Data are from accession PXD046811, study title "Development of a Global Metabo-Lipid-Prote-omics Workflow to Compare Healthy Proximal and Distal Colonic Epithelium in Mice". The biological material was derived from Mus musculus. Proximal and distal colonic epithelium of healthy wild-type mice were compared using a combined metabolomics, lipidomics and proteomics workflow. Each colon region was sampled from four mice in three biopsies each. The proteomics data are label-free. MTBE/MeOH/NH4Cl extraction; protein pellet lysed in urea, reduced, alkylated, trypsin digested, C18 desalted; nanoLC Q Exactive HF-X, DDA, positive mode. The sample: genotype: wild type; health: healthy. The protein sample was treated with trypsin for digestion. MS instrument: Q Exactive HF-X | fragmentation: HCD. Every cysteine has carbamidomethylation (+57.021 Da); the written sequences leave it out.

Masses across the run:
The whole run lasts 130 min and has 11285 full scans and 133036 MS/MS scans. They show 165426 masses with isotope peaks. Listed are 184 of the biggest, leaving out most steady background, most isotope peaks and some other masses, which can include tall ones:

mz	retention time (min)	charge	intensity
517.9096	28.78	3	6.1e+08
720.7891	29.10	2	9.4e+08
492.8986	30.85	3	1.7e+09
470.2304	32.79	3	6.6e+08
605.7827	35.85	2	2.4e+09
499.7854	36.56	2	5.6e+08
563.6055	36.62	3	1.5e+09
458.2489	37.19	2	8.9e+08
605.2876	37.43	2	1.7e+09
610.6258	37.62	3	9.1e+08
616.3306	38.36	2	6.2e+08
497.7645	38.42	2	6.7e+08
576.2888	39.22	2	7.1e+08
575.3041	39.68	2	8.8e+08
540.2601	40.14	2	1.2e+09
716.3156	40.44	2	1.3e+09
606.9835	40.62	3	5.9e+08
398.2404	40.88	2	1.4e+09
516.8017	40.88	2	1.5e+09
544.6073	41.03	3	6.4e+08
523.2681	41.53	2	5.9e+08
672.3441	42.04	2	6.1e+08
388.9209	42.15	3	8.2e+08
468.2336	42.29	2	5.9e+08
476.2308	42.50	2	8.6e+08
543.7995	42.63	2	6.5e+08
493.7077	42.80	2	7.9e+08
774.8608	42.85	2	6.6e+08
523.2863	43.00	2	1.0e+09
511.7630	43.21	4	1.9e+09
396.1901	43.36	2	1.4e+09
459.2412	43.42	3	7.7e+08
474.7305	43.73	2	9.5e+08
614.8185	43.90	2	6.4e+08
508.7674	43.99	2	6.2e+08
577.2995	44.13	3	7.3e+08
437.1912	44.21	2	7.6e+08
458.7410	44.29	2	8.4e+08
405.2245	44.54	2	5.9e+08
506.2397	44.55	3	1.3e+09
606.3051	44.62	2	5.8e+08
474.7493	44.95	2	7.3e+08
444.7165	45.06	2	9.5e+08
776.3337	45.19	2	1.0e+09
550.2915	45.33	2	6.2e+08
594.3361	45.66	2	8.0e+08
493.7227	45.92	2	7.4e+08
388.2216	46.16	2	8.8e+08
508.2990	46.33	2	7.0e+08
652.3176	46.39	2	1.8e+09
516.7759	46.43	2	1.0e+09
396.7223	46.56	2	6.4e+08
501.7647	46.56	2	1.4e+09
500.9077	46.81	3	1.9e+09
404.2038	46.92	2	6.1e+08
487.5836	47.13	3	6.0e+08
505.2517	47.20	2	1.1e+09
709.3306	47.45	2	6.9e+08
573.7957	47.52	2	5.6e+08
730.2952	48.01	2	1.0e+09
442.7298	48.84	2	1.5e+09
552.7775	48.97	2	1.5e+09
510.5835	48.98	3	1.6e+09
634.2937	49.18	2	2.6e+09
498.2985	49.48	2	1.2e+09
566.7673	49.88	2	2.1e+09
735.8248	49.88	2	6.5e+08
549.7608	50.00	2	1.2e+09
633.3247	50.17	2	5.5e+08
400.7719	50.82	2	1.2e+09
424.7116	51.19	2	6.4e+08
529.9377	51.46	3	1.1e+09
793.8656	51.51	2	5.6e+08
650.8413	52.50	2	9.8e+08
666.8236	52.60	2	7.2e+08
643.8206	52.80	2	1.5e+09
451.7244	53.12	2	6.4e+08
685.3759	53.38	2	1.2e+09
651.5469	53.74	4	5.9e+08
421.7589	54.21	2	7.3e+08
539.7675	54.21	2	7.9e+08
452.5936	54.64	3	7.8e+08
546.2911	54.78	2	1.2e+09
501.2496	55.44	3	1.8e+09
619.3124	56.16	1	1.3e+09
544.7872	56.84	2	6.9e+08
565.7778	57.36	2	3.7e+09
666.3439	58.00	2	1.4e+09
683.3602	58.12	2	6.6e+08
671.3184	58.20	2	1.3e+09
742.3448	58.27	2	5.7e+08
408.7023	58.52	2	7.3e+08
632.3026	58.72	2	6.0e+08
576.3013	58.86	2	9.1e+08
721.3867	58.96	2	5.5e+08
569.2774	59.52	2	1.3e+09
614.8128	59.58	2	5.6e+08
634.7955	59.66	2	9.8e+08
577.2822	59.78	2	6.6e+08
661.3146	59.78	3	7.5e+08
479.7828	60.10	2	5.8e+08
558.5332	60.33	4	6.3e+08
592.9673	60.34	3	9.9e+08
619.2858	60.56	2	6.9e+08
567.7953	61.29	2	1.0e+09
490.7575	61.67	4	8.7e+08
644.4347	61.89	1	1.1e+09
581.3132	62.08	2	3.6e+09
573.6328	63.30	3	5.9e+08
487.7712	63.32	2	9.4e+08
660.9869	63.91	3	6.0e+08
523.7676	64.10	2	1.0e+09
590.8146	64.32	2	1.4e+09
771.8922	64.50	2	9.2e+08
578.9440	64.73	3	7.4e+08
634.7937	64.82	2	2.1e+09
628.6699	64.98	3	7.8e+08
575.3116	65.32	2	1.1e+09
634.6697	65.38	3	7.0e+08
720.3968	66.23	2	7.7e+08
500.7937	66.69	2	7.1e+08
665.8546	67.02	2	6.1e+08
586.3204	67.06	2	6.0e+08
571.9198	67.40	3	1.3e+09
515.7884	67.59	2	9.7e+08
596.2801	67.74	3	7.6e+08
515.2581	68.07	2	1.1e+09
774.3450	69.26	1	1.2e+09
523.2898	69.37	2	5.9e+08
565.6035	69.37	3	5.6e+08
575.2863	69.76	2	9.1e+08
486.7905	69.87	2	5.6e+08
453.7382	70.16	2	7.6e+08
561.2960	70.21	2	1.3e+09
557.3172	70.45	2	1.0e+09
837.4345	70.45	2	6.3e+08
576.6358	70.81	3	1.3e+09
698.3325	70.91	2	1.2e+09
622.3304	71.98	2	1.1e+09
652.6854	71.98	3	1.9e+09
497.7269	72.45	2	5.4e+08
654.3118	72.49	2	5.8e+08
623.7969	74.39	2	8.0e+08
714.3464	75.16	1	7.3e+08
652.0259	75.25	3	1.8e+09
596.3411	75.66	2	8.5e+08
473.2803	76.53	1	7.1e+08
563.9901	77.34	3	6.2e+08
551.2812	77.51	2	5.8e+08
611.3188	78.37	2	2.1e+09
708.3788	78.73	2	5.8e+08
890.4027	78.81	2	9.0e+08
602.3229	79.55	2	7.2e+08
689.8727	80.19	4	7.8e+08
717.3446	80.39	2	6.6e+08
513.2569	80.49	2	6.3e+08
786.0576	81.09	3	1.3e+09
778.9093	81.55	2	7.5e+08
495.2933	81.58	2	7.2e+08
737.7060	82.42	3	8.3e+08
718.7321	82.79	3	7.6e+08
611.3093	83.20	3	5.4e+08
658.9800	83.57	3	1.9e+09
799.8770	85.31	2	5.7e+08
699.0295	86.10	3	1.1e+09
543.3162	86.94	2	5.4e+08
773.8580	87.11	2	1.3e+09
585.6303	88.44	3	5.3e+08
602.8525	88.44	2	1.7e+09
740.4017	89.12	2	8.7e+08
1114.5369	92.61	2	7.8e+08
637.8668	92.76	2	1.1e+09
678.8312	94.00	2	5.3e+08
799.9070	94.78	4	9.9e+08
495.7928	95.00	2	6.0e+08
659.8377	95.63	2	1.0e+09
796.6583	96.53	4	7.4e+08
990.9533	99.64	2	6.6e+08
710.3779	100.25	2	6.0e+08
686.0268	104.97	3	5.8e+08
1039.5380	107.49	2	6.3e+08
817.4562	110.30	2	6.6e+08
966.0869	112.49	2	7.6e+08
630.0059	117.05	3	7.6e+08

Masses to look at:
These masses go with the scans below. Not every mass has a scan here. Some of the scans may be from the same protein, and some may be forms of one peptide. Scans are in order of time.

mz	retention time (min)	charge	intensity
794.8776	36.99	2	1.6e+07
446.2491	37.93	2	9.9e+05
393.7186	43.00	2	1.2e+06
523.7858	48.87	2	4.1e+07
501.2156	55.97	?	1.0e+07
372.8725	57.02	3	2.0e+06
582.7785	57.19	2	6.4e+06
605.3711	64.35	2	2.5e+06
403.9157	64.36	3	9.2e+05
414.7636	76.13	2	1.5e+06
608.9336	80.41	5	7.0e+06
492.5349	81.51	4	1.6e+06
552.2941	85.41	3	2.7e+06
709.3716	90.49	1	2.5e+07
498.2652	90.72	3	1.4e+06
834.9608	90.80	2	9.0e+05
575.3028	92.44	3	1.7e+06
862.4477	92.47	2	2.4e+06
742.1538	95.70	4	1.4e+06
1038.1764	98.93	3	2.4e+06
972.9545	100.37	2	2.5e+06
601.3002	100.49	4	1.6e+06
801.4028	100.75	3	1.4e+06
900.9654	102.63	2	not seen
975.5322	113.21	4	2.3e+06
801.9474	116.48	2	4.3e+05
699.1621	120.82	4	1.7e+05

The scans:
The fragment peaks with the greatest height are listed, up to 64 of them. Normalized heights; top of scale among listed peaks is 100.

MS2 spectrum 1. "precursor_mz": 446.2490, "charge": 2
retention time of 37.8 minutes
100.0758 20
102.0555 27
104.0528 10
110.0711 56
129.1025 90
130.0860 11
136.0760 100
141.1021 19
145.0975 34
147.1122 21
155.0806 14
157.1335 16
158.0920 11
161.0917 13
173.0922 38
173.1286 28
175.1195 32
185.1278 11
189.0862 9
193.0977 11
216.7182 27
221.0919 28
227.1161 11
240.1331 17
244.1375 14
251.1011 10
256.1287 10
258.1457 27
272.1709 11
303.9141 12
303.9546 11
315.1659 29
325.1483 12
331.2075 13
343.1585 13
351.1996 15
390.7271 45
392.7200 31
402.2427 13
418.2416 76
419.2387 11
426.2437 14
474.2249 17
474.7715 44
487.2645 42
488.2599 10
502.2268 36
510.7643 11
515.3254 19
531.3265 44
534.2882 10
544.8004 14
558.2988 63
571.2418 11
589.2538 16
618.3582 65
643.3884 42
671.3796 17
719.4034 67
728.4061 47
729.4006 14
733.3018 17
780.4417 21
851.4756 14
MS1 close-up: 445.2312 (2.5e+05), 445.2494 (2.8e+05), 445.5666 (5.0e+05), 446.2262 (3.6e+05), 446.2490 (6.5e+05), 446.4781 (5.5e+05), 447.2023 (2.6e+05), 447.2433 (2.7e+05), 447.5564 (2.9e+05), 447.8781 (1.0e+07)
Labelled peaks: 145.0975 [a2]; 155.0806 [b2-H2O]; 158.0920 [y1-NH3]; 173.0922 [b2]; 175.1195 [y1]; 256.1287 [b3-H2O]; 331.2075 [y3]; 343.1585 [b4-H2O]; 351.1996 [y7-H2O²⁺]; 418.2416 [y4]; 531.3265 [y5]; 618.3582 [y6]; 719.4034 [y7]
Best candidate: ATTSISVGR
P(correct): 99%
Also possible: none in contention
Protein: Epiplakin (Eppk1, Q8R0W0)

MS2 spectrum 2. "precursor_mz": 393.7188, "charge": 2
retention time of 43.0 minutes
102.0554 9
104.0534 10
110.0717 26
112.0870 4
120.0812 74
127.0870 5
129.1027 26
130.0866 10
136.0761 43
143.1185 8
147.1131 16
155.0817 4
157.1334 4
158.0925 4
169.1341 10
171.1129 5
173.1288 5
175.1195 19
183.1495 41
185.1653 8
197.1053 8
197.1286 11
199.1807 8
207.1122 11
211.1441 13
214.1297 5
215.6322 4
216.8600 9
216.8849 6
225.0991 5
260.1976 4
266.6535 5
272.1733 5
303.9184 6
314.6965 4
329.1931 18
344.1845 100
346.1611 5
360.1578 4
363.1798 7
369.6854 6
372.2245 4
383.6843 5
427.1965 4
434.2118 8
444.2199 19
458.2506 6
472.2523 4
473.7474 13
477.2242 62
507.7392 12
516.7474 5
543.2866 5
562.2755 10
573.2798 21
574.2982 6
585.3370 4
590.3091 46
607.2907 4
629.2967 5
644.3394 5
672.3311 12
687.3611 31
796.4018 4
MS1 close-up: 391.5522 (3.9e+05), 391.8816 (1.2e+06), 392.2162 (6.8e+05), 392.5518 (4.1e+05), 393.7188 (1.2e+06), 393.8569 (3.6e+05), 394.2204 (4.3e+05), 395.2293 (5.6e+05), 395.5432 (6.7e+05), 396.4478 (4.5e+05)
Labelled peaks: 104.0534 [immonium M]; 112.0870 [immonium R-NH3]; 158.0925 [y1-NH3]; 169.1341 [a2]; 175.1195 [y1]; 197.1286 [b2]; 214.1297 [y2-H2O]; 344.1845 [y6²⁺]; 363.1798 [y3]; 477.2242 [y4]; 573.2798 [y5-NH3]; 590.3091 [y5]; 687.3611 [y6]
Best candidate: VPINMGR
P(correct): 99%
Also possible: none in contention
Protein: Epiplakin (Eppk1, Q8R0W0)

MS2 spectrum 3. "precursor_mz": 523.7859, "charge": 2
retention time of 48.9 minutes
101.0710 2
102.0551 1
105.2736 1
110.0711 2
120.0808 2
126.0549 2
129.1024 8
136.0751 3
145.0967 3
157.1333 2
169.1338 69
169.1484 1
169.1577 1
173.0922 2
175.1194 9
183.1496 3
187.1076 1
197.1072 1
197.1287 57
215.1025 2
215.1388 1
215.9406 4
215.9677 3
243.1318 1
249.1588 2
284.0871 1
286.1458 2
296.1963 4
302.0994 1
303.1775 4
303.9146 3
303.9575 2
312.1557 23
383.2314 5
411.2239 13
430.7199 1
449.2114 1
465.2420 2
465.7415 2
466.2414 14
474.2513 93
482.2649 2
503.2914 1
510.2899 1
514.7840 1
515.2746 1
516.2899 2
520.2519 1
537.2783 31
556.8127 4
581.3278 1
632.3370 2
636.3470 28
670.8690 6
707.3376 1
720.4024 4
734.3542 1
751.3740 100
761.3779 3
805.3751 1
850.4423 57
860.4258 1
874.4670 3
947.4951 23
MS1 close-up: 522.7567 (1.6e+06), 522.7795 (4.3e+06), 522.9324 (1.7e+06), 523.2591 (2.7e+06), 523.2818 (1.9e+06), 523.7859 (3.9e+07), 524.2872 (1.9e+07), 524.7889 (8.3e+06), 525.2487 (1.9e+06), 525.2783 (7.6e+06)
Labelled peaks: 101.0710 [immonium Q]; 136.0751 [immonium Y]; 169.1338 [a2]; 175.1194 [y1]; 187.1076 [int(VD-CO)]; 197.1287 [b2]; 215.1025 [int(VD)]; 296.1963 [b3]; 303.1775 [y2]; 312.1557 [int(PVD)]; 383.2314 [a4]; 411.2239 [b4]; 449.2114 [y3-NH3]; 465.2420 [y8-H2O²⁺]; 465.7415 [y8-NH3²⁺]; 466.2414 [y3]; 474.2513 [y8²⁺]; 482.2649 [int(PVDVA)]; 510.2899 [b5]; 514.7840 [precursor-H2O²⁺]; 515.2746 [precursor-NH3²⁺]; 520.2519 [y4-NH3]; 537.2783 [y4]; 581.3278 [b6]; 636.3470 [y5]; 734.3542 [y6-NH3]; 751.3740 [y6]; 850.4423 [y7]; 947.4951 [y8]
Best candidate: VPVDVAYQR
P(correct): 99%
Also possible: none in contention
Protein: Epiplakin (Eppk1, Q8R0W0)

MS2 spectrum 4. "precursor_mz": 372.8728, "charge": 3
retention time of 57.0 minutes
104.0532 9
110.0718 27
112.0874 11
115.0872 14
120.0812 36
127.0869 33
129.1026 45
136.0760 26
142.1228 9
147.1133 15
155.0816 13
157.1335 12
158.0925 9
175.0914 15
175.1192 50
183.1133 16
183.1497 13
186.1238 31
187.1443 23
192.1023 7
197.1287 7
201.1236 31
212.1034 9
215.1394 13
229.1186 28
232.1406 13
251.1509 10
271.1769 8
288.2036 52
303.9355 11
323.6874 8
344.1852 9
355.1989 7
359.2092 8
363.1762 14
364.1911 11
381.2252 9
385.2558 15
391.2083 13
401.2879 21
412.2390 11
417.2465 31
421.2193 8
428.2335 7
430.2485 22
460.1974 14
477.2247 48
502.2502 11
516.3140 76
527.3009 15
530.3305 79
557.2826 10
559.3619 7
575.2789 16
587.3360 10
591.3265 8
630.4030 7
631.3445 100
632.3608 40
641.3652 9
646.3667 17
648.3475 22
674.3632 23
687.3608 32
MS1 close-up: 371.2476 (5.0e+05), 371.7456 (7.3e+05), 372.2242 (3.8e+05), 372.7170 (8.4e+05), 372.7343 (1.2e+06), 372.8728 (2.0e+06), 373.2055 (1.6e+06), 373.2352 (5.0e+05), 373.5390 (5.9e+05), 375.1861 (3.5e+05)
Compared with scan 2, this peptide measures about 330.17 Da heavier. The peaks in common include that scan's y1, y4, y6 and y6²⁺. Shifted by that mass: that scan's b2 to 527.3009 (b5 here).
Labelled peaks: 104.0532 [immonium M]; 112.0874 [immonium R-NH3]; 158.0925 [y1-NH3]; 175.0914 [a2]; 175.1192 [y1]; 232.1406 [y2]; 344.1852 [y6²⁺]; 412.2390 [b4-H2O]; 430.2485 [b4]; 460.1974 [y4-NH3]; 477.2247 [y4]; 527.3009 [b5]; 687.3608 [y6]
Best candidate: AMKVPINMGR
P(correct): 99%
Also possible: none in contention
Protein: Epiplakin (Eppk1, Q8R0W0)

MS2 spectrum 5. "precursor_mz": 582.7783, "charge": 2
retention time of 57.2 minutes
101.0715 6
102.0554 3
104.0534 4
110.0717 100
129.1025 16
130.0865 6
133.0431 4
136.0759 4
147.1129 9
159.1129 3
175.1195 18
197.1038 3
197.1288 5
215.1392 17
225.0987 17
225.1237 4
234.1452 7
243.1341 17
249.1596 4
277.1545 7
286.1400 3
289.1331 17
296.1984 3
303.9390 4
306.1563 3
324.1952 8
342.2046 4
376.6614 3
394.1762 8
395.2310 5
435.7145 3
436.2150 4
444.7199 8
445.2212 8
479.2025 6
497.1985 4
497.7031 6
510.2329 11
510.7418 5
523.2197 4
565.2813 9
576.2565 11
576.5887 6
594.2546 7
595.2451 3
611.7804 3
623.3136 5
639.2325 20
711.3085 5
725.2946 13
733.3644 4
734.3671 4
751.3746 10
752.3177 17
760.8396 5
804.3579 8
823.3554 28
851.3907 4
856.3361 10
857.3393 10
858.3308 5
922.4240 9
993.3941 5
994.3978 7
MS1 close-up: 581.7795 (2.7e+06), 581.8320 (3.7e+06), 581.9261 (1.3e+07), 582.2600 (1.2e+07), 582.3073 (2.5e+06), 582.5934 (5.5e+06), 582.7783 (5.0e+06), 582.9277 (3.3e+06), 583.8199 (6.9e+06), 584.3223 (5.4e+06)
Labelled peaks: 102.0554 [a1]; 133.0431 [immonium C(cam)]; 175.1195 [y1]; 215.1392 [a2]; 225.1237 [b2-H2O]; 243.1341 [b2]; 324.1952 [b3-H2O]; 342.2046 [b3]; 376.6614 [y6²⁺]; 395.2310 [b4-H2O]; 479.2025 [y4]; 639.2325 [y5]; 752.3177 [y6]; 823.3554 [y7]; 922.4240 [y8]
Best candidate: ELVALCCSGR
P(correct): 99%
Also possible: none in contention
Protein: Epiplakin (Eppk1, Q8R0W0)
Another precursor seems to contribute: HSVGELQHMMAECSK, charge 3, m/z 581.93; its peaks: 147.1129 [y1]; 225.0987 [b2]; 234.1452 [y2]; 394.1762 [y3]; 510.2329 [b5]; 523.2197 [y4]; 594.2546 [y5]; 623.3136 [b6]; 725.2946 [y6]; 751.3746 [b7]; 856.3361 [y7]; 993.3941 [y8]

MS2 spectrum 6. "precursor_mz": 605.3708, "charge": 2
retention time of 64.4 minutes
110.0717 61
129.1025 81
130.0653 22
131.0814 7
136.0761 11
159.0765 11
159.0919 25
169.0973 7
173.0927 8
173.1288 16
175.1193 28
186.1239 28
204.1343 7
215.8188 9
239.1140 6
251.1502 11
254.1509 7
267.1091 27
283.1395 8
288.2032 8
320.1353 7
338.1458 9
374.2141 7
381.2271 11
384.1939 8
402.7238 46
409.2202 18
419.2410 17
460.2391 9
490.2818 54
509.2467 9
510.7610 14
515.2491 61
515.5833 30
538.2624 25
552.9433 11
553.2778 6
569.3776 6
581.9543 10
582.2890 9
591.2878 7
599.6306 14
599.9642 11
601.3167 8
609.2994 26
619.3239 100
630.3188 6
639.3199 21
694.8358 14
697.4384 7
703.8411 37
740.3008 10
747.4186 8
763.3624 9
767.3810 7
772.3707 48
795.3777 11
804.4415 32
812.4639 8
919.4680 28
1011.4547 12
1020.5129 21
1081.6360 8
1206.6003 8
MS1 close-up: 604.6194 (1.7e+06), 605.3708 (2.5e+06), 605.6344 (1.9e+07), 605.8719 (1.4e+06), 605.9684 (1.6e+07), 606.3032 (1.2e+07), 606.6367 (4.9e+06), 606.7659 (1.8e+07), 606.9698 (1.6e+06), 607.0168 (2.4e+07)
Labelled peaks: 169.0973 [b2-NH3]; 175.1193 [y1]; 186.1239 [b2]; 288.2032 [y2]; 569.3776 [y5]; 697.4384 [y6]; 812.4639 [y7]; 1081.6360 [y10]
Best candidate: KGLVDQPLALR
P(correct): 90%
Also possible: none in contention
Protein: Epiplakin (Eppk1, Q8R0W0)

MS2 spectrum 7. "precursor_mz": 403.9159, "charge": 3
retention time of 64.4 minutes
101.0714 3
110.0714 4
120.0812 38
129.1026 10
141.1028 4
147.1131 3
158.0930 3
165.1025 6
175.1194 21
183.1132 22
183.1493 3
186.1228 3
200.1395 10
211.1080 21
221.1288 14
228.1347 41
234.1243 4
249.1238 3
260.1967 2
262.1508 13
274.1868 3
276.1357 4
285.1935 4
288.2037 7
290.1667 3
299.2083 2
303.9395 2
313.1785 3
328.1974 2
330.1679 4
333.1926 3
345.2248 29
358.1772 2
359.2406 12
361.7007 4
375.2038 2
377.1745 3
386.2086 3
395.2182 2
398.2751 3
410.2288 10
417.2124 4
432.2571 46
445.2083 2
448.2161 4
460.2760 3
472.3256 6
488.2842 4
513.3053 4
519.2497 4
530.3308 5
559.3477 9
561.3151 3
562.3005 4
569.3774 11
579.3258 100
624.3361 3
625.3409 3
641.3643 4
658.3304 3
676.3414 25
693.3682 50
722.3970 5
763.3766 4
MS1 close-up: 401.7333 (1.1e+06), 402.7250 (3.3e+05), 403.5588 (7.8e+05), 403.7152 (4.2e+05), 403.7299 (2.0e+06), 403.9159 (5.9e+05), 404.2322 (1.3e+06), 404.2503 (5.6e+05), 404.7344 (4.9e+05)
The same neutral mass as scan 6, at another charge and at about the same time. The peaks in common include scan 6's b2, y1, y2 and y5.
Labelled peaks: 101.0714 [immonium Q]; 141.1028 [b3-H2O²⁺]; 158.0930 [y1-NH3]; 175.1194 [y1]; 186.1228 [b2]; 285.1935 [y5²⁺]; 288.2037 [y2]; 299.2083 [b3]; 359.2406 [y3]; 398.2751 [b4]; 472.3256 [y4]; 513.3053 [b5]; 569.3774 [y5]; 624.3361 [b6-NH3]; 641.3643 [b6]
Best candidate: KGLVDQPLALR
P(correct): 90%
Also possible: none in contention
Protein: Epiplakin (Eppk1, Q8R0W0)
Another precursor seems to contribute: LNFSGLR, charge 2, m/z 403.73; its peaks: 228.1347 [b2]; 345.2248 [y3]; 375.2038 [b3]; 432.2571 [y4]; 579.3258 [y5]; 693.3682 [y6]

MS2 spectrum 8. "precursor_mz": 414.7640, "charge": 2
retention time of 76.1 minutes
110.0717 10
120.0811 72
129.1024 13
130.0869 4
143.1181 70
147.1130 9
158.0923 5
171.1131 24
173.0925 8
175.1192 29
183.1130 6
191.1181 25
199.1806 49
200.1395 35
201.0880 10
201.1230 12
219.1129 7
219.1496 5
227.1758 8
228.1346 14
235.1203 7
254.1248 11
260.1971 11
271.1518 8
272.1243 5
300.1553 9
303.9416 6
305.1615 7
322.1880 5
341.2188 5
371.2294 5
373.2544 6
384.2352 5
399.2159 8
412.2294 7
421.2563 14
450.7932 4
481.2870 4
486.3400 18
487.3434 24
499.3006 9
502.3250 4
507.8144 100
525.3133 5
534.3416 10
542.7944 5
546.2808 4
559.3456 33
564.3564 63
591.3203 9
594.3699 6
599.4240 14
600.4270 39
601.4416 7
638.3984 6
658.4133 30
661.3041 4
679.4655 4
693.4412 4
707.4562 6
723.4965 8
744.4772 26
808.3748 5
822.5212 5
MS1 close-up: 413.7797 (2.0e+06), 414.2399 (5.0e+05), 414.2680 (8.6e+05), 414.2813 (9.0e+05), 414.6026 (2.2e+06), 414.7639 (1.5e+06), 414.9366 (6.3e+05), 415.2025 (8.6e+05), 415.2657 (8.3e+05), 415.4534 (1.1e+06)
Labelled peaks: 129.1024 [y1-H2O]; 130.0869 [y1-NH3]; 143.1181 [a2]; 147.1130 [y1]; 171.1131 [b2]; 260.1971 [y2]; 371.2294 [y3-H2O]; 502.3250 [y4]; 559.3456 [y5]; 658.4133 [y6]
Best candidate: GLVGLELK
P(correct): 85%
Also possible: GLVGEIIK [10%]
Protein: Epiplakin (Eppk1, Q8R0W0)
Another precursor seems to contribute: LINRPIIVFR, charge 3, m/z 414.27; its peaks: 175.1192 [y1]; 227.1758 [b2]; 322.1880 [y2]; 341.2188 [b3]; 421.2563 [y3]; 534.3416 [y4]; 594.3699 [b5]; 707.4562 [b6]; 744.4772 [y6]

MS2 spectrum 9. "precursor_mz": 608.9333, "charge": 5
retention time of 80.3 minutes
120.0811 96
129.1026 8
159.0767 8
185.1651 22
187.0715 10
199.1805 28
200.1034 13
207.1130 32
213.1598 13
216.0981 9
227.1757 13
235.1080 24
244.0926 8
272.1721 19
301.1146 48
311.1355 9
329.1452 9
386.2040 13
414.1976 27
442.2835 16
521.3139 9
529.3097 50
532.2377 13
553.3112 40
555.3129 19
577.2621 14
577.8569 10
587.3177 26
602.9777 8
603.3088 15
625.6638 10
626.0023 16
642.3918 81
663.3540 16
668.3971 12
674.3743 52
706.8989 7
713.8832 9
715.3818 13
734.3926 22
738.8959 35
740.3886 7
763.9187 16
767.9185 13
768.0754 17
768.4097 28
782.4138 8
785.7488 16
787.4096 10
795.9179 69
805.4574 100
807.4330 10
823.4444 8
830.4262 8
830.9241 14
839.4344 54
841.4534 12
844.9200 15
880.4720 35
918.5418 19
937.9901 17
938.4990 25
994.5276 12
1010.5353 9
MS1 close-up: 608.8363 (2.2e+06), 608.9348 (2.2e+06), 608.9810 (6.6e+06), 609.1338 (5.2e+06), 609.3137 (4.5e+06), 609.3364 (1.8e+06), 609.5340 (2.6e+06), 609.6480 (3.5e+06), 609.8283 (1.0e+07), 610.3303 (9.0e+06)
Labelled peaks: 199.1805 [a2]; 227.1757 [b2]; 555.3129 [b5]; 587.3177 [y15³⁺]; 625.6638 [y16³⁺]; 626.0023 [y16³⁺ iso1]; 663.3540 [y17³⁺]; 668.3971 [b6]; 713.8832 [y12²⁺]; 715.3818 [y19³⁺]; 734.3926 [y20³⁺]; 768.0754 [y21³⁺]; 768.4097 [y21³⁺ iso1]; 782.4138 [y13²⁺]; 880.4720 [y15²⁺]; 937.9901 [y16²⁺]; 938.4990 [y16²⁺ iso1]; 994.5276 [y17²⁺]
Best candidate: LLEAQIATGGVIDPVHSHRVPVDVAYQR
P(correct): 90%
Also possible: none in contention
Protein: Epiplakin (Eppk1, Q8R0W0)
Another precursor seems to contribute: DANLYISGLPR, charge 2, m/z 609.83; its peaks: 187.0715 [b2]; 272.1721 [y2]; 301.1146 [b3]; 414.1976 [b4]; 529.3097 [y5]; 577.2621 [b5]; 642.3918 [y6]; 805.4574 [y7]; 918.5418 [y8]

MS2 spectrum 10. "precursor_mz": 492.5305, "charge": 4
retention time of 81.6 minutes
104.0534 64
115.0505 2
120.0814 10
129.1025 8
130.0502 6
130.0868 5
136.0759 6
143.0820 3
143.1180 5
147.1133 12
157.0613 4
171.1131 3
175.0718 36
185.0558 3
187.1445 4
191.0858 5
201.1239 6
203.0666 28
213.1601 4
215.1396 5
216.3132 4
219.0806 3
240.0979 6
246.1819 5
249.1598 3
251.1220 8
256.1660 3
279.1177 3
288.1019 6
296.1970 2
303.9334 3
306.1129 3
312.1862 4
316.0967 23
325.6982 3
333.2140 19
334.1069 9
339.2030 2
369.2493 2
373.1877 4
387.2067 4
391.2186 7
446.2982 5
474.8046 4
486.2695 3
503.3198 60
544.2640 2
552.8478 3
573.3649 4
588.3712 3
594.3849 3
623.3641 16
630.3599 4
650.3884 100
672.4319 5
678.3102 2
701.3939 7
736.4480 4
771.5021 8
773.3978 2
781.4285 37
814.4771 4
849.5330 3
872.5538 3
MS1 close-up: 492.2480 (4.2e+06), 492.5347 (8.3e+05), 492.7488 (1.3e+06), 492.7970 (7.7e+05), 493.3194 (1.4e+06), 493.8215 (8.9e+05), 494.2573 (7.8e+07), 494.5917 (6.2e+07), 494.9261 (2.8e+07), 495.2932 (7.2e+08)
Labelled peaks: 129.1025 [y1-H2O]; 130.0868 [y1-NH3]; 136.0759 [immonium Y]; 147.1133 [y1]; 249.1598 [a2]; 312.1862 [y6²⁺]; 474.8046 [y9²⁺]; 552.8478 [y11²⁺]; 588.3712 [y12²⁺]; 623.3641 [y6]; 678.3102 [b7]; 736.4480 [y7]; 849.5330 [y8]
Best candidate: YLEGTGGLAGVVLLPGGHKK via the M+1 peak
P(correct): 90%
Also possible: none in contention
Protein: Epiplakin (Eppk1, Q8R0W0)

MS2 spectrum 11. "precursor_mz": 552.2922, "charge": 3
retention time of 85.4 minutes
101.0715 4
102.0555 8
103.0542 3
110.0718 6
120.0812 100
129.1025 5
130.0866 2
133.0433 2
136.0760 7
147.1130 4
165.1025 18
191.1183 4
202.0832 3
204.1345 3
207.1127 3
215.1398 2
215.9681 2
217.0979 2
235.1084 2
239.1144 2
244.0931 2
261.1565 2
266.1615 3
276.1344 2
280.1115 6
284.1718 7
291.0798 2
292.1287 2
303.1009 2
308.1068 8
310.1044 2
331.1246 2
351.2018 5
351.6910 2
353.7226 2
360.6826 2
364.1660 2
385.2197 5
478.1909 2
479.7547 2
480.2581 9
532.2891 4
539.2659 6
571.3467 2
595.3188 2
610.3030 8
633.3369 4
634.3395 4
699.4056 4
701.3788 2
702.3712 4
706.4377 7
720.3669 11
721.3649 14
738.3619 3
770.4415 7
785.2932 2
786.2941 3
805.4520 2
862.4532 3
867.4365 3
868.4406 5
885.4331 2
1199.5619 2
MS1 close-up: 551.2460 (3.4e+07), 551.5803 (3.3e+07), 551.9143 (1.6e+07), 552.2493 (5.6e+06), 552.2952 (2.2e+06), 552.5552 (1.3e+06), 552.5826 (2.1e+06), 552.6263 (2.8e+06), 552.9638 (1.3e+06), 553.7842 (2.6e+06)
Labelled peaks: 101.0715 [immonium Q]; 102.0555 [immonium E]; 120.0812 [immonium F]; 129.1025 [y1-H2O]; 130.0866 [y1-NH3]; 147.1130 [y1]; 204.1345 [y2]; 215.1398 [int(LT)]; 276.1344 [int(FQ)]; 351.2018 [y3]; 539.2659 [y5]; 571.3467 [b5]; 610.3030 [y6]; 699.4056 [b6]; 738.3619 [y7]; 770.4415 [b7]; 885.4331 [y8]
Best candidate: KLTVEQAFQAGMFGK
P(correct): 99%
Also possible: none in contention
Protein: Epiplakin (Eppk1, Q8R0W0)
Another precursor seems to contribute: FCFSNEFSTFTHK, charge 3, m/z 551.25; its peaks: 284.1718 [y2]; 308.1068 [b2]; 385.2197 [y3]; 532.2891 [y4]; 633.3369 [y5]; 720.3669 [y6]; 785.2932 [b6]; 867.4365 [y7]

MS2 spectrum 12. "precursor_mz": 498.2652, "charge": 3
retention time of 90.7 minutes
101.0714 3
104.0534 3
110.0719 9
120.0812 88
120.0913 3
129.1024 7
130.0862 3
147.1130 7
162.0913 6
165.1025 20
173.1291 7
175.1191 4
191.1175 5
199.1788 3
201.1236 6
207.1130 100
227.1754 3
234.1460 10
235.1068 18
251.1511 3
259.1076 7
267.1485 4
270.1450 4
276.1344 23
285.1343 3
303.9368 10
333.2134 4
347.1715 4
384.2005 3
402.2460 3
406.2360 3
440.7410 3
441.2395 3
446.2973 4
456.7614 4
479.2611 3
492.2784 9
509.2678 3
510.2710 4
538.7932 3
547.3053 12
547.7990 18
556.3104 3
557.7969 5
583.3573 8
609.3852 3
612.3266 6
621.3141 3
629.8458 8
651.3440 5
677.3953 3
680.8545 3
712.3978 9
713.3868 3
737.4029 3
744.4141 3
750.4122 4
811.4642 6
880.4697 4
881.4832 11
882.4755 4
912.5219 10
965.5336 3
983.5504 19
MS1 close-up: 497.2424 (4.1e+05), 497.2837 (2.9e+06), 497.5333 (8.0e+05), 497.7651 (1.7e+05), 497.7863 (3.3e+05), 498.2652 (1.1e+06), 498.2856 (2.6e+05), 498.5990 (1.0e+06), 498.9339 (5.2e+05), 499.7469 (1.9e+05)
Labelled peaks: 101.0714 [immonium Q]; 110.0719 [immonium H]; 120.0812 [immonium F]; 129.1024 [y1-H2O]; 130.0862 [y1-NH3]; 147.1130 [y1]; 173.1291 [int(TV-CO)]; 201.1236 [int(TV)]; 207.1130 [a2]; 234.1460 [y2]; 235.1068 [b2]; 251.1511 [int(HL)]; 276.1344 [int(FQ)]; 333.2134 [y3]; 347.1715 [int(FQA)]; 406.2360 [y7²⁺]; 446.2973 [y4]; 456.7614 [y8²⁺]; 479.2611 [int(VEHL)]; 492.2784 [y9²⁺]; 547.3053 [y10-H2O²⁺]; 547.7990 [y10-NH3²⁺]; 556.3104 [y10²⁺]; 583.3573 [y5]; 621.3141 [b11-H2O²⁺]; 629.8458 [y11²⁺]; 712.3978 [y6]; 811.4642 [y7]; 912.5219 [y8]; 965.5336 [y9-H2O]; 983.5504 [y9]
Best candidate: SFFQATVEHLVSK
P(correct): 99%
Also possible: none in contention
Protein: Epiplakin (Eppk1, Q8R0W0)

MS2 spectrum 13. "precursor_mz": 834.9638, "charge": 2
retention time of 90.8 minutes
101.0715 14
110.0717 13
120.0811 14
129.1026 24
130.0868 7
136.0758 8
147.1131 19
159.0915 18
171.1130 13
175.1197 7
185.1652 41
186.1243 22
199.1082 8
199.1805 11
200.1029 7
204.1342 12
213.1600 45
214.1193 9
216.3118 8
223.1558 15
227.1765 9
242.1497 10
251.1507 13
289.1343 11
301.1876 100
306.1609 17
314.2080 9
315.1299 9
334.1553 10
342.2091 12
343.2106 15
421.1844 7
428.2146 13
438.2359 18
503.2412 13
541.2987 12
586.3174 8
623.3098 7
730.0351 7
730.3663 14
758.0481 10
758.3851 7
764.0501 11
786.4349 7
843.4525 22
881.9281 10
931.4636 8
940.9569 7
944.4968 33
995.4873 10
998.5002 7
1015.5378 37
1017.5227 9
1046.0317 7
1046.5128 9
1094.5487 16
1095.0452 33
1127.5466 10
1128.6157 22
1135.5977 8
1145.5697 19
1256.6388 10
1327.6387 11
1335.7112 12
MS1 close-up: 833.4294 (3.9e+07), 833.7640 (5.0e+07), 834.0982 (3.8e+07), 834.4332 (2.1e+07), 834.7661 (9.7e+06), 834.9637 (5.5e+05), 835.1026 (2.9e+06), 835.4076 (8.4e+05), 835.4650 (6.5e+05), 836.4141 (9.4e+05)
Labelled peaks: 101.0715 [immonium Q]; 175.1197 [y1]; 199.1805 [a2]; 227.1765 [b2]; 314.2080 [a3]; 315.1299 [int(DAQ)]; 343.2106 [y3]; 428.2146 [int(LDAQ)]; 503.2412 [y4]; 541.2987 [b5]; 786.4349 [y7]; 843.4525 [y8]; 944.4968 [y9]; 998.5002 [y10-NH3]; 1015.5378 [y10]; 1128.6157 [y11]
Best candidate: LLDAQLATGGLICPAR
P(correct): 99%
Also possible: none in contention
Protein: Epiplakin (Eppk1, Q8R0W0)

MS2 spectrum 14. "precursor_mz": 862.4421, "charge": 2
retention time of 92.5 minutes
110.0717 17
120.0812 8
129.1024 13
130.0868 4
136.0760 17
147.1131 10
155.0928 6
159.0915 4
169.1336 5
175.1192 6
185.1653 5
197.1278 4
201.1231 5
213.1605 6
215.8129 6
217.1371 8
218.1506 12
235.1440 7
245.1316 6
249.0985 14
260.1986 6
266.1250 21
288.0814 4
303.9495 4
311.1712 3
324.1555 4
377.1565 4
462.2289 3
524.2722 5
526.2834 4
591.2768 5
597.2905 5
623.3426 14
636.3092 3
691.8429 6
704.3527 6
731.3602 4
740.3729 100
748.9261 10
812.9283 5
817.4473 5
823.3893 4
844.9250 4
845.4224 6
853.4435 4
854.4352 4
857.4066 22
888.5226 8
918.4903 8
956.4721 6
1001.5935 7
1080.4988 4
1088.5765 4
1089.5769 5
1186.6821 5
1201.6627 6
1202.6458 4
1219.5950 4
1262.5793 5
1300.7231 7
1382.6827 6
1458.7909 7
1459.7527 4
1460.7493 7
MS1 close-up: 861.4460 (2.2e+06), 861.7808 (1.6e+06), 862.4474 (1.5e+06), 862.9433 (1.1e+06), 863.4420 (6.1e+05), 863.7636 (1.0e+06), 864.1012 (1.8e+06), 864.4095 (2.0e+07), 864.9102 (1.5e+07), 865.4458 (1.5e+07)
Labelled peaks: 110.0717 [immonium H]; 129.1024 [y1-H2O]; 130.0868 [y1-NH3]; 147.1131 [y1]; 249.0985 [b2-NH3]; 260.1986 [y2]; 266.1250 [b2]; 377.1565 [b3-H2O]; 597.2905 [b11²⁺]; 636.3092 [b6]; 853.4435 [precursor-H2O²⁺]; 1080.4988 [b10]; 1088.5765 [y10]; 1089.5769 [y10 iso1]; 1201.6627 [y11]; 1458.7909 [y14]
Best candidate: HQEGALSVEELAAELK
P(correct): 90%
Also possible: MLPPESLVPYYTDAK [5%]
Protein: Epiplakin (Eppk1, Q8R0W0)

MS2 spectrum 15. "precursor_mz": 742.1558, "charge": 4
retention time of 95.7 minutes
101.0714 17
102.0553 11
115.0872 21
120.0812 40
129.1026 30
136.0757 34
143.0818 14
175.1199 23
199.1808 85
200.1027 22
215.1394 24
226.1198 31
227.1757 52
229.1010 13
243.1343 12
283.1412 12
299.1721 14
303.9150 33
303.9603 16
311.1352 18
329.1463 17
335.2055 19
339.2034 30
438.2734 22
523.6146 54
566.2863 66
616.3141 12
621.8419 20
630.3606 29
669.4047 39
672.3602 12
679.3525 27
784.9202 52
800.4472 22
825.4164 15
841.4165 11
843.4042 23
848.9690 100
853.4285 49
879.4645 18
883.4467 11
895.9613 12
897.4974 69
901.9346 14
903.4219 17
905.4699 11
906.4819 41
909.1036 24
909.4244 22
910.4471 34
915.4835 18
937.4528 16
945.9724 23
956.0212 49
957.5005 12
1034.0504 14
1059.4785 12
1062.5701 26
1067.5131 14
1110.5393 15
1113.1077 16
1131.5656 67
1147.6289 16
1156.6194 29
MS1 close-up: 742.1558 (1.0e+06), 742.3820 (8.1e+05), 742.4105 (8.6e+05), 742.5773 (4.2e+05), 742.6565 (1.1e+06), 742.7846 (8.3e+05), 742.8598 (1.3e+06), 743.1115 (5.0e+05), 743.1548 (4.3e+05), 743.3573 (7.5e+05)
Labelled peaks: 101.0714 [immonium Q]; 102.0553 [immonium E]; 175.1199 [y1]; 199.1808 [a2]; 227.1757 [b2]; 299.1721 [int(AQV)]; 311.1352 [int(EAQ-H2O)]; 329.1463 [int(EAQ)]; 335.2055 [y6²⁺]; 669.4047 [y6]; 800.4472 [y7]; 848.9690 [y15²⁺]; 853.4285 [b17²⁺]; 897.4974 [y8]; 906.4819 [y16²⁺]; 956.0212 [y17²⁺]; 1034.0504 [y19²⁺]; 1062.5701 [y20²⁺]; 1113.1077 [y21²⁺]; 1147.6289 [y10]; 1156.6194 [y22²⁺]
Best candidate: LLEAQVSTGGVVDPTTHLHLPMPVAVQR
P(correct): 99%
Also possible: none in contention
Protein: Epiplakin (Eppk1, Q8R0W0)

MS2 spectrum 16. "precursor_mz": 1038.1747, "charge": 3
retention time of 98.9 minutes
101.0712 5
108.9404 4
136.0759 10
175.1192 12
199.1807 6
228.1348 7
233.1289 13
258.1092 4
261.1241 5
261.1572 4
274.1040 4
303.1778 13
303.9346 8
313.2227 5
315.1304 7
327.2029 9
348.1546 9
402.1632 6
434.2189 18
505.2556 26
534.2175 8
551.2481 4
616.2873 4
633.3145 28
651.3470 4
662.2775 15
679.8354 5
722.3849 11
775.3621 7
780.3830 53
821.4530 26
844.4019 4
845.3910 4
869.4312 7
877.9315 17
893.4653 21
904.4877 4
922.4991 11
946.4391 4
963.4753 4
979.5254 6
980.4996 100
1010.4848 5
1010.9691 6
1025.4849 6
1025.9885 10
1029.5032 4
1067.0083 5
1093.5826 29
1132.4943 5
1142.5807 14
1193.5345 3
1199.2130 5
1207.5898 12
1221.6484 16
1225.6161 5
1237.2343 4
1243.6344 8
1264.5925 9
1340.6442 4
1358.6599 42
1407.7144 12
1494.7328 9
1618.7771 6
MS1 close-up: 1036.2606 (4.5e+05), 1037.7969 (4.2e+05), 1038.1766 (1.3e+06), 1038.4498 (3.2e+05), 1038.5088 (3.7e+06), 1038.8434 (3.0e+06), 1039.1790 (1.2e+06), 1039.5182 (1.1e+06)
Labelled peaks: 101.0712 [immonium Q]; 136.0759 [immonium Y]; 175.1192 [y1]; 199.1807 [a2]; 233.1289 [int(PY-CO)]; 258.1092 [int(EQ)]; 261.1241 [int(PY)]; 274.1040 [int(SGE)]; 303.1778 [y2]; 315.1304 [int(GEQ)]; 348.1546 [int(PYS)]; 402.1632 [int(SGEQ)]; 434.2189 [y3]; 505.2556 [y4]; 534.2175 [int(PYSGE)]; 616.2873 [y5-NH3]; 633.3145 [y5]; 651.3470 [b6]; 662.2775 [int(PYSGEQ)]; 679.8354 [b13²⁺]; 722.3849 [b7]; 780.3830 [y6]; 821.4530 [b8]; 844.4019 [b16-H2O²⁺]; 877.9315 [y15²⁺]; 893.4653 [y7]; 904.4877 [b9-H2O]; 922.4991 [b9]; 946.4391 [b18²⁺]; 963.4753 [y8-NH3]; 979.5254 [b10]; 980.4996 [y8]; 1067.0083 [b20²⁺]; 1093.5826 [y9]; 1142.5807 [b11]; 1221.6484 [y10]; 1225.6161 [b12-H2O]; 1243.6344 [b12]; 1340.6442 [b13-H2O]; 1358.6599 [b13]; 1407.7144 [y12]; 1494.7328 [y13]; 1618.7771 [b15]
Best candidate: LLSAEHAVTGYTDPYSGEQISLFQAMQR
P(correct): 99%
Also possible: none in contention
Protein: Epiplakin (Eppk1, Q8R0W0)

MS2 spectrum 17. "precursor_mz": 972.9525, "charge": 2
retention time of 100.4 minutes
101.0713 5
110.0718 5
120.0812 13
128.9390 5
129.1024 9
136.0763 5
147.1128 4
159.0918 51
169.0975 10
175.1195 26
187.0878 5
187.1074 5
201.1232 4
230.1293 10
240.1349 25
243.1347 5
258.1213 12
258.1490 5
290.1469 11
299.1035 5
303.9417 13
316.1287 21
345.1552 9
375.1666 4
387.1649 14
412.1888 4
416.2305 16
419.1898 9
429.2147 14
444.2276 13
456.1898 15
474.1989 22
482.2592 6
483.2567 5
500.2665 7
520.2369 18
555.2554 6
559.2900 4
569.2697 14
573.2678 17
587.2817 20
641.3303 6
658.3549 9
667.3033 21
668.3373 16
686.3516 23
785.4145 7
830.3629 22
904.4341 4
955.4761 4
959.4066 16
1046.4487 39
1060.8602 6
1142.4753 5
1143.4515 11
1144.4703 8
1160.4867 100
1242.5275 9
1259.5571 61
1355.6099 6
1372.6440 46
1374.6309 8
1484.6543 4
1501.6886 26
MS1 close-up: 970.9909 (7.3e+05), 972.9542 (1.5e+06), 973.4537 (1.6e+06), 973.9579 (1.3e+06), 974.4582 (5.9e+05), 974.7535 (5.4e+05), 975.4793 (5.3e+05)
Labelled peaks: 120.0812 [immonium F]; 136.0763 [immonium Y]; 159.0918 [immonium W]; 169.0975 [b2-H2O]; 175.1195 [y1]; 187.1074 [b2]; 240.1349 [b3-H2O]; 243.1347 [int(EL)]; 258.1490 [b3]; 290.1469 [y2]; 316.1287 [int(WE)]; 345.1552 [int(SAW)]; 387.1649 [int(AWE)]; 412.1888 [int(YFT)]; 416.2305 [a4]; 419.1898 [y3]; 429.2147 [int(WEL)]; 444.2276 [b4]; 474.1989 [int(SAWE)]; 520.2369 [y4]; 555.2554 [b5-H2O]; 573.2678 [b5]; 658.3549 [a6]; 667.3033 [y5]; 668.3373 [b6-H2O]; 686.3516 [b6]; 785.4145 [b7]; 830.3629 [y6]; 959.4066 [y7]; 1046.4487 [y8]; 1142.4753 [y9-H2O]; 1143.4515 [y9-NH3]; 1160.4867 [y9]; 1242.5275 [y10-NH3]; 1259.5571 [y10]; 1355.6099 [y11-NH3]; 1372.6440 [y11]; 1484.6543 [y12-NH3]; 1501.6886 [y12]
Best candidate: VSAWELVNSEYFTEDR
P(correct): 99%
Also possible: none in contention
Protein: Epiplakin (Eppk1, Q8R0W0)

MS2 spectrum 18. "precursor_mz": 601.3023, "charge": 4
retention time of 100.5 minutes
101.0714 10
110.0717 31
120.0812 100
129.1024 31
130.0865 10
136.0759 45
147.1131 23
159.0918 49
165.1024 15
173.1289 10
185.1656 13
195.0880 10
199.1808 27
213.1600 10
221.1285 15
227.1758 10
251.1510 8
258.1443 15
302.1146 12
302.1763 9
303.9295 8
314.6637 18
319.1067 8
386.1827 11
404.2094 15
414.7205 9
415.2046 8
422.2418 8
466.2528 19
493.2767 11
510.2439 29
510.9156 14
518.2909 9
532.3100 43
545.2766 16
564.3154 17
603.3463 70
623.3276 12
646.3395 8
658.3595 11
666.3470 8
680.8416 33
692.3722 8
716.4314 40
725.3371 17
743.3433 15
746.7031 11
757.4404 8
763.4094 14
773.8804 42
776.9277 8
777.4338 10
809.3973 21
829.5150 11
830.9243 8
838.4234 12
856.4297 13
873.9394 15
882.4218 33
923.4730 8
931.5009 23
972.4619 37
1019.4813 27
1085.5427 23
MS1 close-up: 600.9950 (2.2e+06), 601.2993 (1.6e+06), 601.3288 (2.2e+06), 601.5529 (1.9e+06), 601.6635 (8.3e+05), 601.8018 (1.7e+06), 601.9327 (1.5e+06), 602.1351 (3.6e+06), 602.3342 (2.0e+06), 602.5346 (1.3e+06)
Labelled peaks: 101.0714 [immonium Q]; 110.0717 [immonium H]; 120.0812 [immonium F]; 129.1024 [y1-H2O]; 130.0865 [y1-NH3]; 136.0759 [immonium Y]; 147.1131 [y1]; 159.0918 [immonium W]; 195.0880 [int(GH)]; 199.1808 [int(LL-CO)]; 227.1758 [int(LL)]; 251.1510 [int(LH)]; 258.1443 [y2-H2O]; 302.1146 [int(WD)]; 510.2439 [y9²⁺]; 623.3276 [y11²⁺]; 666.3470 [y6]; 680.8416 [y12²⁺]; 725.3371 [b7-H2O]; 743.3433 [b7]; 773.8804 [y13²⁺]; 838.4234 [b8-H2O]; 856.4297 [b8]; 873.9394 [y15²⁺]; 882.4218 [y8]; 923.4730 [y16²⁺]; 1019.4813 [y9]
Best candidate: FQGHSVSLWDLLHSEYVGAEK
P(correct): 99%
Also possible: none in contention
Protein: Epiplakin (Eppk1, Q8R0W0)
Another precursor seems to contribute: TFHIFYYLLAGAKEK, charge 3, m/z 601.00; its peaks: 386.1827 [b3]; 532.3100 [y5]; 603.3463 [y6]; 646.3395 [b5]; 716.4314 [y7]; 809.3973 [b6]; 829.5150 [y8]; 972.4619 [b7]; 1085.5427 [b8]

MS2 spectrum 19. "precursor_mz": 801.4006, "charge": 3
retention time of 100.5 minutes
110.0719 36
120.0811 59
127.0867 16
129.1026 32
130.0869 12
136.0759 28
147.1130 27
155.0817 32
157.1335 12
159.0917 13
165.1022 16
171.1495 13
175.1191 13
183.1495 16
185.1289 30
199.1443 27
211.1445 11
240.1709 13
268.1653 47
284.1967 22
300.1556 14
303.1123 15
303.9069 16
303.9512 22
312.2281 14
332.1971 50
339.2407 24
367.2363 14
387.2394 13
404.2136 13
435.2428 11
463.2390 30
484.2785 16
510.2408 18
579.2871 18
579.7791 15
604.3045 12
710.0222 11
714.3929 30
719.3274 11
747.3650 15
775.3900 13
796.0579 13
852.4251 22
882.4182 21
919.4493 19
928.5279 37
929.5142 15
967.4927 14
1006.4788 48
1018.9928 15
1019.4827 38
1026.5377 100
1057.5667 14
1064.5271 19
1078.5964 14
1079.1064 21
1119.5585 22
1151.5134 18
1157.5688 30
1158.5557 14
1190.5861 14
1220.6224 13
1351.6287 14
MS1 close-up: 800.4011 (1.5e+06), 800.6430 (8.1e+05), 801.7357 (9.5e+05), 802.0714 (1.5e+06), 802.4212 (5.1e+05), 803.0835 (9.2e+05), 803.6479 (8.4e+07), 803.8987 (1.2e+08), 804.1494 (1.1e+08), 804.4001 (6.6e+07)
The same neutral mass as scan 18, at another charge and at about the same time. Recurring here: that scan's y1, y8, y9 and y9²⁺.
Labelled peaks: 110.0719 [immonium H]; 120.0811 [immonium F]; 129.1026 [y1-H2O]; 130.0869 [y1-NH3]; 136.0759 [immonium Y]; 147.1130 [y1]; 159.0917 [immonium W]; 404.2136 [y4]; 510.2408 [y9²⁺]; 882.4182 [y8]; 1019.4827 [y9]; 1119.5585 [y20-NH3²⁺]
Best candidate: FQGHSVSLWDLLHSEYVGAEK
P(correct): 60%
Also possible: none in contention
Protein: Epiplakin (Eppk1, Q8R0W0), if the peptide is right
Another precursor seems to contribute: LAVEALSSLDGDLSGR, charge 2, m/z 801.93; its peaks: 175.1191 [y1]; 185.1289 [b2]; 284.1967 [b3]; 484.2785 [b5]; 604.3045 [y6]; 719.3274 [y7]; 919.4493 [y9]; 1006.4788 [y10]

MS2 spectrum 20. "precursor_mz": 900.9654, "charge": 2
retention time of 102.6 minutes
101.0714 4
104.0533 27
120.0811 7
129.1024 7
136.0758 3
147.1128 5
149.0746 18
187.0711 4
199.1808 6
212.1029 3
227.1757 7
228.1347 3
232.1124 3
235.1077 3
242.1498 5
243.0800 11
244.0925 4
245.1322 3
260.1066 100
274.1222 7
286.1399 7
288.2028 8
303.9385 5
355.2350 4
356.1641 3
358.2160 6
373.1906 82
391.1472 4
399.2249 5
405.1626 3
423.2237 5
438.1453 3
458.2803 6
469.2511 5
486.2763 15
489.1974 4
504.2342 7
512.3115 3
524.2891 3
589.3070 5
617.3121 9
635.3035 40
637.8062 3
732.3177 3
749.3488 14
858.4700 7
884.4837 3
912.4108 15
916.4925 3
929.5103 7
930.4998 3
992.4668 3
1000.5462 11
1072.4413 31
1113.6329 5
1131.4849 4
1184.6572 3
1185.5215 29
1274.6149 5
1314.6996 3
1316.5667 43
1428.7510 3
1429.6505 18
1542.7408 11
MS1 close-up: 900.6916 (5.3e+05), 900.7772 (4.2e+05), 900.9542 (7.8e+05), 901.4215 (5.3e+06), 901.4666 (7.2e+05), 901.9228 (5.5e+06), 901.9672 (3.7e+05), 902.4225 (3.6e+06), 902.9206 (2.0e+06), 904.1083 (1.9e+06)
Labelled peaks: 274.1222 [b2]; 288.2028 [y2]; 373.1906 [b3]; 858.4700 [y8]; 929.5103 [y9]; 1000.5462 [y10]; 1113.6329 [y11]; 1184.6572 [y12]; 1428.7510 [y14]
Best candidate: LCVDEAIAAGLVGEDLR
P(correct): 99%
Also possible: none in contention
Protein: Epiplakin (Eppk1, Q8R0W0)
Another precursor seems to contribute: MQLIMLCYNPDFEK, charge 2, m/z 901.42; its peaks: 147.1128 [y1]; 260.1066 [b2]; 423.2237 [y3]; 486.2763 [b4]; 617.3121 [b5]; 635.3035 [y5]; 749.3488 [y6]; 912.4108 [y7]; 1072.4413 [y8]; 1185.5215 [y9]; 1316.5667 [y10]; 1429.6505 [y11]; 1542.7408 [y12]

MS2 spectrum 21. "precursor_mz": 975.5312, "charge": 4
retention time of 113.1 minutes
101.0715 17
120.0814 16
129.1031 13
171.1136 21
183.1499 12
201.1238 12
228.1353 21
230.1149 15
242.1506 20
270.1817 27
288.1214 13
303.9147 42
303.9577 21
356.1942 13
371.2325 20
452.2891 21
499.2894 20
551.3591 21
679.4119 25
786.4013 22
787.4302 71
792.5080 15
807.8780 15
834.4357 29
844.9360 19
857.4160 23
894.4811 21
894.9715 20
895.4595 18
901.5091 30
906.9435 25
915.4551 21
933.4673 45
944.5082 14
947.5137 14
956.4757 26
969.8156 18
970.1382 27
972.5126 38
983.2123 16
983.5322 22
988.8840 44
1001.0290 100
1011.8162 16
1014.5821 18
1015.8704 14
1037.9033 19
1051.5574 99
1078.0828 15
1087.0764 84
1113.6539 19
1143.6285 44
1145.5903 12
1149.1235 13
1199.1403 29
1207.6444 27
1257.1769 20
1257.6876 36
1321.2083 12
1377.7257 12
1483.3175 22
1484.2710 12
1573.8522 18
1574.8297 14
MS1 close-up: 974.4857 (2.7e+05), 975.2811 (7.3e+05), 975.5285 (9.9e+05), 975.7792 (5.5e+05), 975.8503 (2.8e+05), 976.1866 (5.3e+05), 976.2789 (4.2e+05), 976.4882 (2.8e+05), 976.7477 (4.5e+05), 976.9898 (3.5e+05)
Labelled peaks: 101.0715 [immonium Q]; 120.0814 [immonium F]; 129.1031 [y1-H2O]; 171.1136 [b2]; 201.1238 [int(VT)]; 228.1353 [int(QV)]; 230.1149 [int(TQ)]; 242.1506 [int(LQ)]; 270.1817 [b3]; 288.1214 [int(SEA)]; 356.1942 [int(QVQ)]; 371.2325 [b4]; 452.2891 [int(PLLQ)]; 499.2894 [b5]; 551.3591 [int(PLLQV)]; 679.4119 [int(PLLQVQ)]; 786.4013 [b8]; 787.4302 [y14²⁺]; 834.4357 [y7]; 844.9360 [y15²⁺]; 894.4811 [y16²⁺]; 915.4551 [b9-H2O]; 933.4673 [b9]; 947.5137 [y8]; 972.5126 [y18²⁺]; 988.8840 [y28³⁺]; 1001.0290 [y19²⁺]; 1037.9033 [y29³⁺]; 1051.5574 [y20²⁺]; 1078.0828 [y21-H2O²⁺]; 1087.0764 [y21²⁺]; 1143.6285 [y22²⁺]; 1199.1403 [y23-NH3²⁺]; 1207.6444 [y23²⁺]; 1257.1769 [y24²⁺]; 1257.6876 [y24²⁺ iso1]; 1321.2083 [y25²⁺]; 1377.7257 [y12]; 1573.8522 [y14]
Best candidate: GLVTQSEAFPLLQVQLATGGVVDPVHGVHLPQEVAYK via the M+2 peak
P(correct): 98%
Also possible: none in contention
Protein: Epiplakin (Eppk1, Q8R0W0)

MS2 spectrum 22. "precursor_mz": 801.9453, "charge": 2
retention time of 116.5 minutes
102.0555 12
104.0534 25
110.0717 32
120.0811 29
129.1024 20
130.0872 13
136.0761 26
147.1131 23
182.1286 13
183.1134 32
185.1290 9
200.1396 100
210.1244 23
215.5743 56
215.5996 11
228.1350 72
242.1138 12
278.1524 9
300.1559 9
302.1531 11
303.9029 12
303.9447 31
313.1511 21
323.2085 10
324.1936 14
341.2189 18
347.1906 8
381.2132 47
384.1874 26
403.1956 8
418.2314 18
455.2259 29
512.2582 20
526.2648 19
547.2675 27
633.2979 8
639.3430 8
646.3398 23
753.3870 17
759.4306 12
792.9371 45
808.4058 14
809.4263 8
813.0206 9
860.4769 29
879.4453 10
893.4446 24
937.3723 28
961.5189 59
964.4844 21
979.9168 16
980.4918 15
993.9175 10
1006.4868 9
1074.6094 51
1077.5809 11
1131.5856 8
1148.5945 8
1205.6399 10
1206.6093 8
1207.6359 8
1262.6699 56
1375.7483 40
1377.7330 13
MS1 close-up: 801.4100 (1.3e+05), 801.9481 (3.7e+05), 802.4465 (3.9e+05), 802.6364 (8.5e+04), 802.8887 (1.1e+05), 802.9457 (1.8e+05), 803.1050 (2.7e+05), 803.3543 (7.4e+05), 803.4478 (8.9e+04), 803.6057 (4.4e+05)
Labelled peaks: 102.0555 [immonium E]; 104.0534 [immonium M]; 129.1024 [y1-H2O]; 130.0872 [y1-NH3]; 147.1131 [y1]; 200.1396 [a2]; 210.1244 [b2-H2O]; 228.1350 [b2]; 300.1559 [int(VEA)]; 302.1531 [int(IGM)]; 323.2085 [b3-H2O]; 324.1936 [b3-NH3]; 341.2189 [b3]; 347.1906 [y3]; 381.2132 [b4-NH3]; 418.2314 [y4]; 512.2582 [b5-NH3]; 547.2675 [y5]; 646.3398 [y6]; 759.4306 [y7]; 792.9371 [precursor-H2O²⁺]; 860.4769 [y8]; 961.5189 [y9]; 1074.6094 [y10]; 1205.6399 [y11]; 1262.6699 [y12]; 1375.7483 [y13]
Best candidate: QVIGMLTTLVEAAEK
P(correct): 99%
Also possible: none in contention
Protein: Epiplakin (Eppk1, Q8R0W0)

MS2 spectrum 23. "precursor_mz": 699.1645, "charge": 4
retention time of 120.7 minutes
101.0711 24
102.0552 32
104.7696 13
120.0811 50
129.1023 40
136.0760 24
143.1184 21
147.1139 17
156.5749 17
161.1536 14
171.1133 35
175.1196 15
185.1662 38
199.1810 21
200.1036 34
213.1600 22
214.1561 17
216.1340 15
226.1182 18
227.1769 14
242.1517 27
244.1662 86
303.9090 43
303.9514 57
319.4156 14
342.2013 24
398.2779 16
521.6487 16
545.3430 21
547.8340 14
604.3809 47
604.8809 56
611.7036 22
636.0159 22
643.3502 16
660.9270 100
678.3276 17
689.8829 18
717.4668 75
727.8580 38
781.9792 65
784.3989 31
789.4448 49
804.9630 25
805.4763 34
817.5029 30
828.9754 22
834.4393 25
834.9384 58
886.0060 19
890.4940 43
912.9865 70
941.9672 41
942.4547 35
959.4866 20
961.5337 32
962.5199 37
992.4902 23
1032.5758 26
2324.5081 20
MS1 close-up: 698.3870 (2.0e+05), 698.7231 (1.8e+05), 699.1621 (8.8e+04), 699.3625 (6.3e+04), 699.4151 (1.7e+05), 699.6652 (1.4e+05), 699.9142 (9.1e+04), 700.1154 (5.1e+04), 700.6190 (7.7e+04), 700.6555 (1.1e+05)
Labelled peaks: 101.0711 [immonium Q]; 102.0552 [immonium E]; 120.0811 [immonium F]; 129.1023 [y1-H2O]; 147.1139 [y1]; 216.1340 [b2]; 244.1662 [y2]; 342.2013 [int(IID)]; 521.6487 [b15³⁺]; 545.3430 [b16³⁺]; 547.8340 [b11²⁺]; 604.3809 [b12²⁺]; 604.8809 [b12²⁺ iso1]; 611.7036 [b18³⁺]; 660.9270 [b13²⁺]; 717.4668 [b14²⁺]; 781.9792 [b15²⁺]; 789.4448 [y7]; 817.5029 [b16²⁺]; 890.4940 [y8]; 961.5337 [y9]; 1032.5758 [y10]
Best candidate: SKGLLRPGTALILLEAQAATGFIIDPK
P(correct): 99%
Also possible: none in contention
Protein: Epiplakin (Eppk1, Q8R0W0)

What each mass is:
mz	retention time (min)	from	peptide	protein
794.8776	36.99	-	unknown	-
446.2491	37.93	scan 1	ATTSISVGR	Eppk1
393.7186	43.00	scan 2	VPINMGR	Eppk1
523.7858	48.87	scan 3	VPVDVAYQR	Eppk1
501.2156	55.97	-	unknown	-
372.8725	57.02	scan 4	AMKVPINMGR	Eppk1
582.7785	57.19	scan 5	ELVALCCSGR	Eppk1
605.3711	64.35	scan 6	KGLVDQPLALR	Eppk1
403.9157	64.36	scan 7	KGLVDQPLALR	Eppk1
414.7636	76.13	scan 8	GLVGLELK	Eppk1
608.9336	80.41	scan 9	LLEAQIATGGVIDPVHSHRVPVDVAYQR	Eppk1
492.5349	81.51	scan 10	YLEGTGGLAGVVLLPGGHKK via the M+1 peak	Eppk1
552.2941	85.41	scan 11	KLTVEQAFQAGMFGK	Eppk1
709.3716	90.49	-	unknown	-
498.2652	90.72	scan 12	SFFQATVEHLVSK	Eppk1
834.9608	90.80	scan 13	LLDAQLATGGLICPAR	Eppk1
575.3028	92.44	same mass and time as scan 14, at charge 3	HQEGALSVEELAAELK	Eppk1
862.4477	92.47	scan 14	HQEGALSVEELAAELK	Eppk1
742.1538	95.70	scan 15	LLEAQVSTGGVVDPTTHLHLPMPVAVQR	Eppk1
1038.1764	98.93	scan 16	LLSAEHAVTGYTDPYSGEQISLFQAMQR	Eppk1
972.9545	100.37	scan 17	VSAWELVNSEYFTEDR	Eppk1
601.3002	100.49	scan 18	FQGHSVSLWDLLHSEYVGAEK	Eppk1
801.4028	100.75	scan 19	FQGHSVSLWDLLHSEYVGAEK (uncertain)	Eppk1, if the peptide is right
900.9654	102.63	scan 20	LCVDEAIAAGLVGEDLR	Eppk1
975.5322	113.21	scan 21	GLVTQSEAFPLLQVQLATGGVVDPVHGVHLPQEVAYK via the M+2 peak	Eppk1
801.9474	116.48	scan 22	QVIGMLTTLVEAAEK	Eppk1
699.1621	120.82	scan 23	SKGLLRPGTALILLEAQAATGFIIDPK	Eppk1

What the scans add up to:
- Scans 1, 2, 3, 4, 5, 6, 7, 8, 9, 10, 11, 12, 13, 14, 15, 16, 17, 18, 20, 21, 22 and 23: 21 peptides of Epiplakin (Eppk1, Q8R0W0). These scans cover residues 109-116, 287-319, 390-416, 502-510, 539-554, 639-665, 689-716, 727-754, 839-854, 1047-1074, 1353-1389, 1460-1490, 1493-1502, 1508-1522, 1630-1644 and 1957-1973 of its 6548 residues. Scan 19 may belong here too.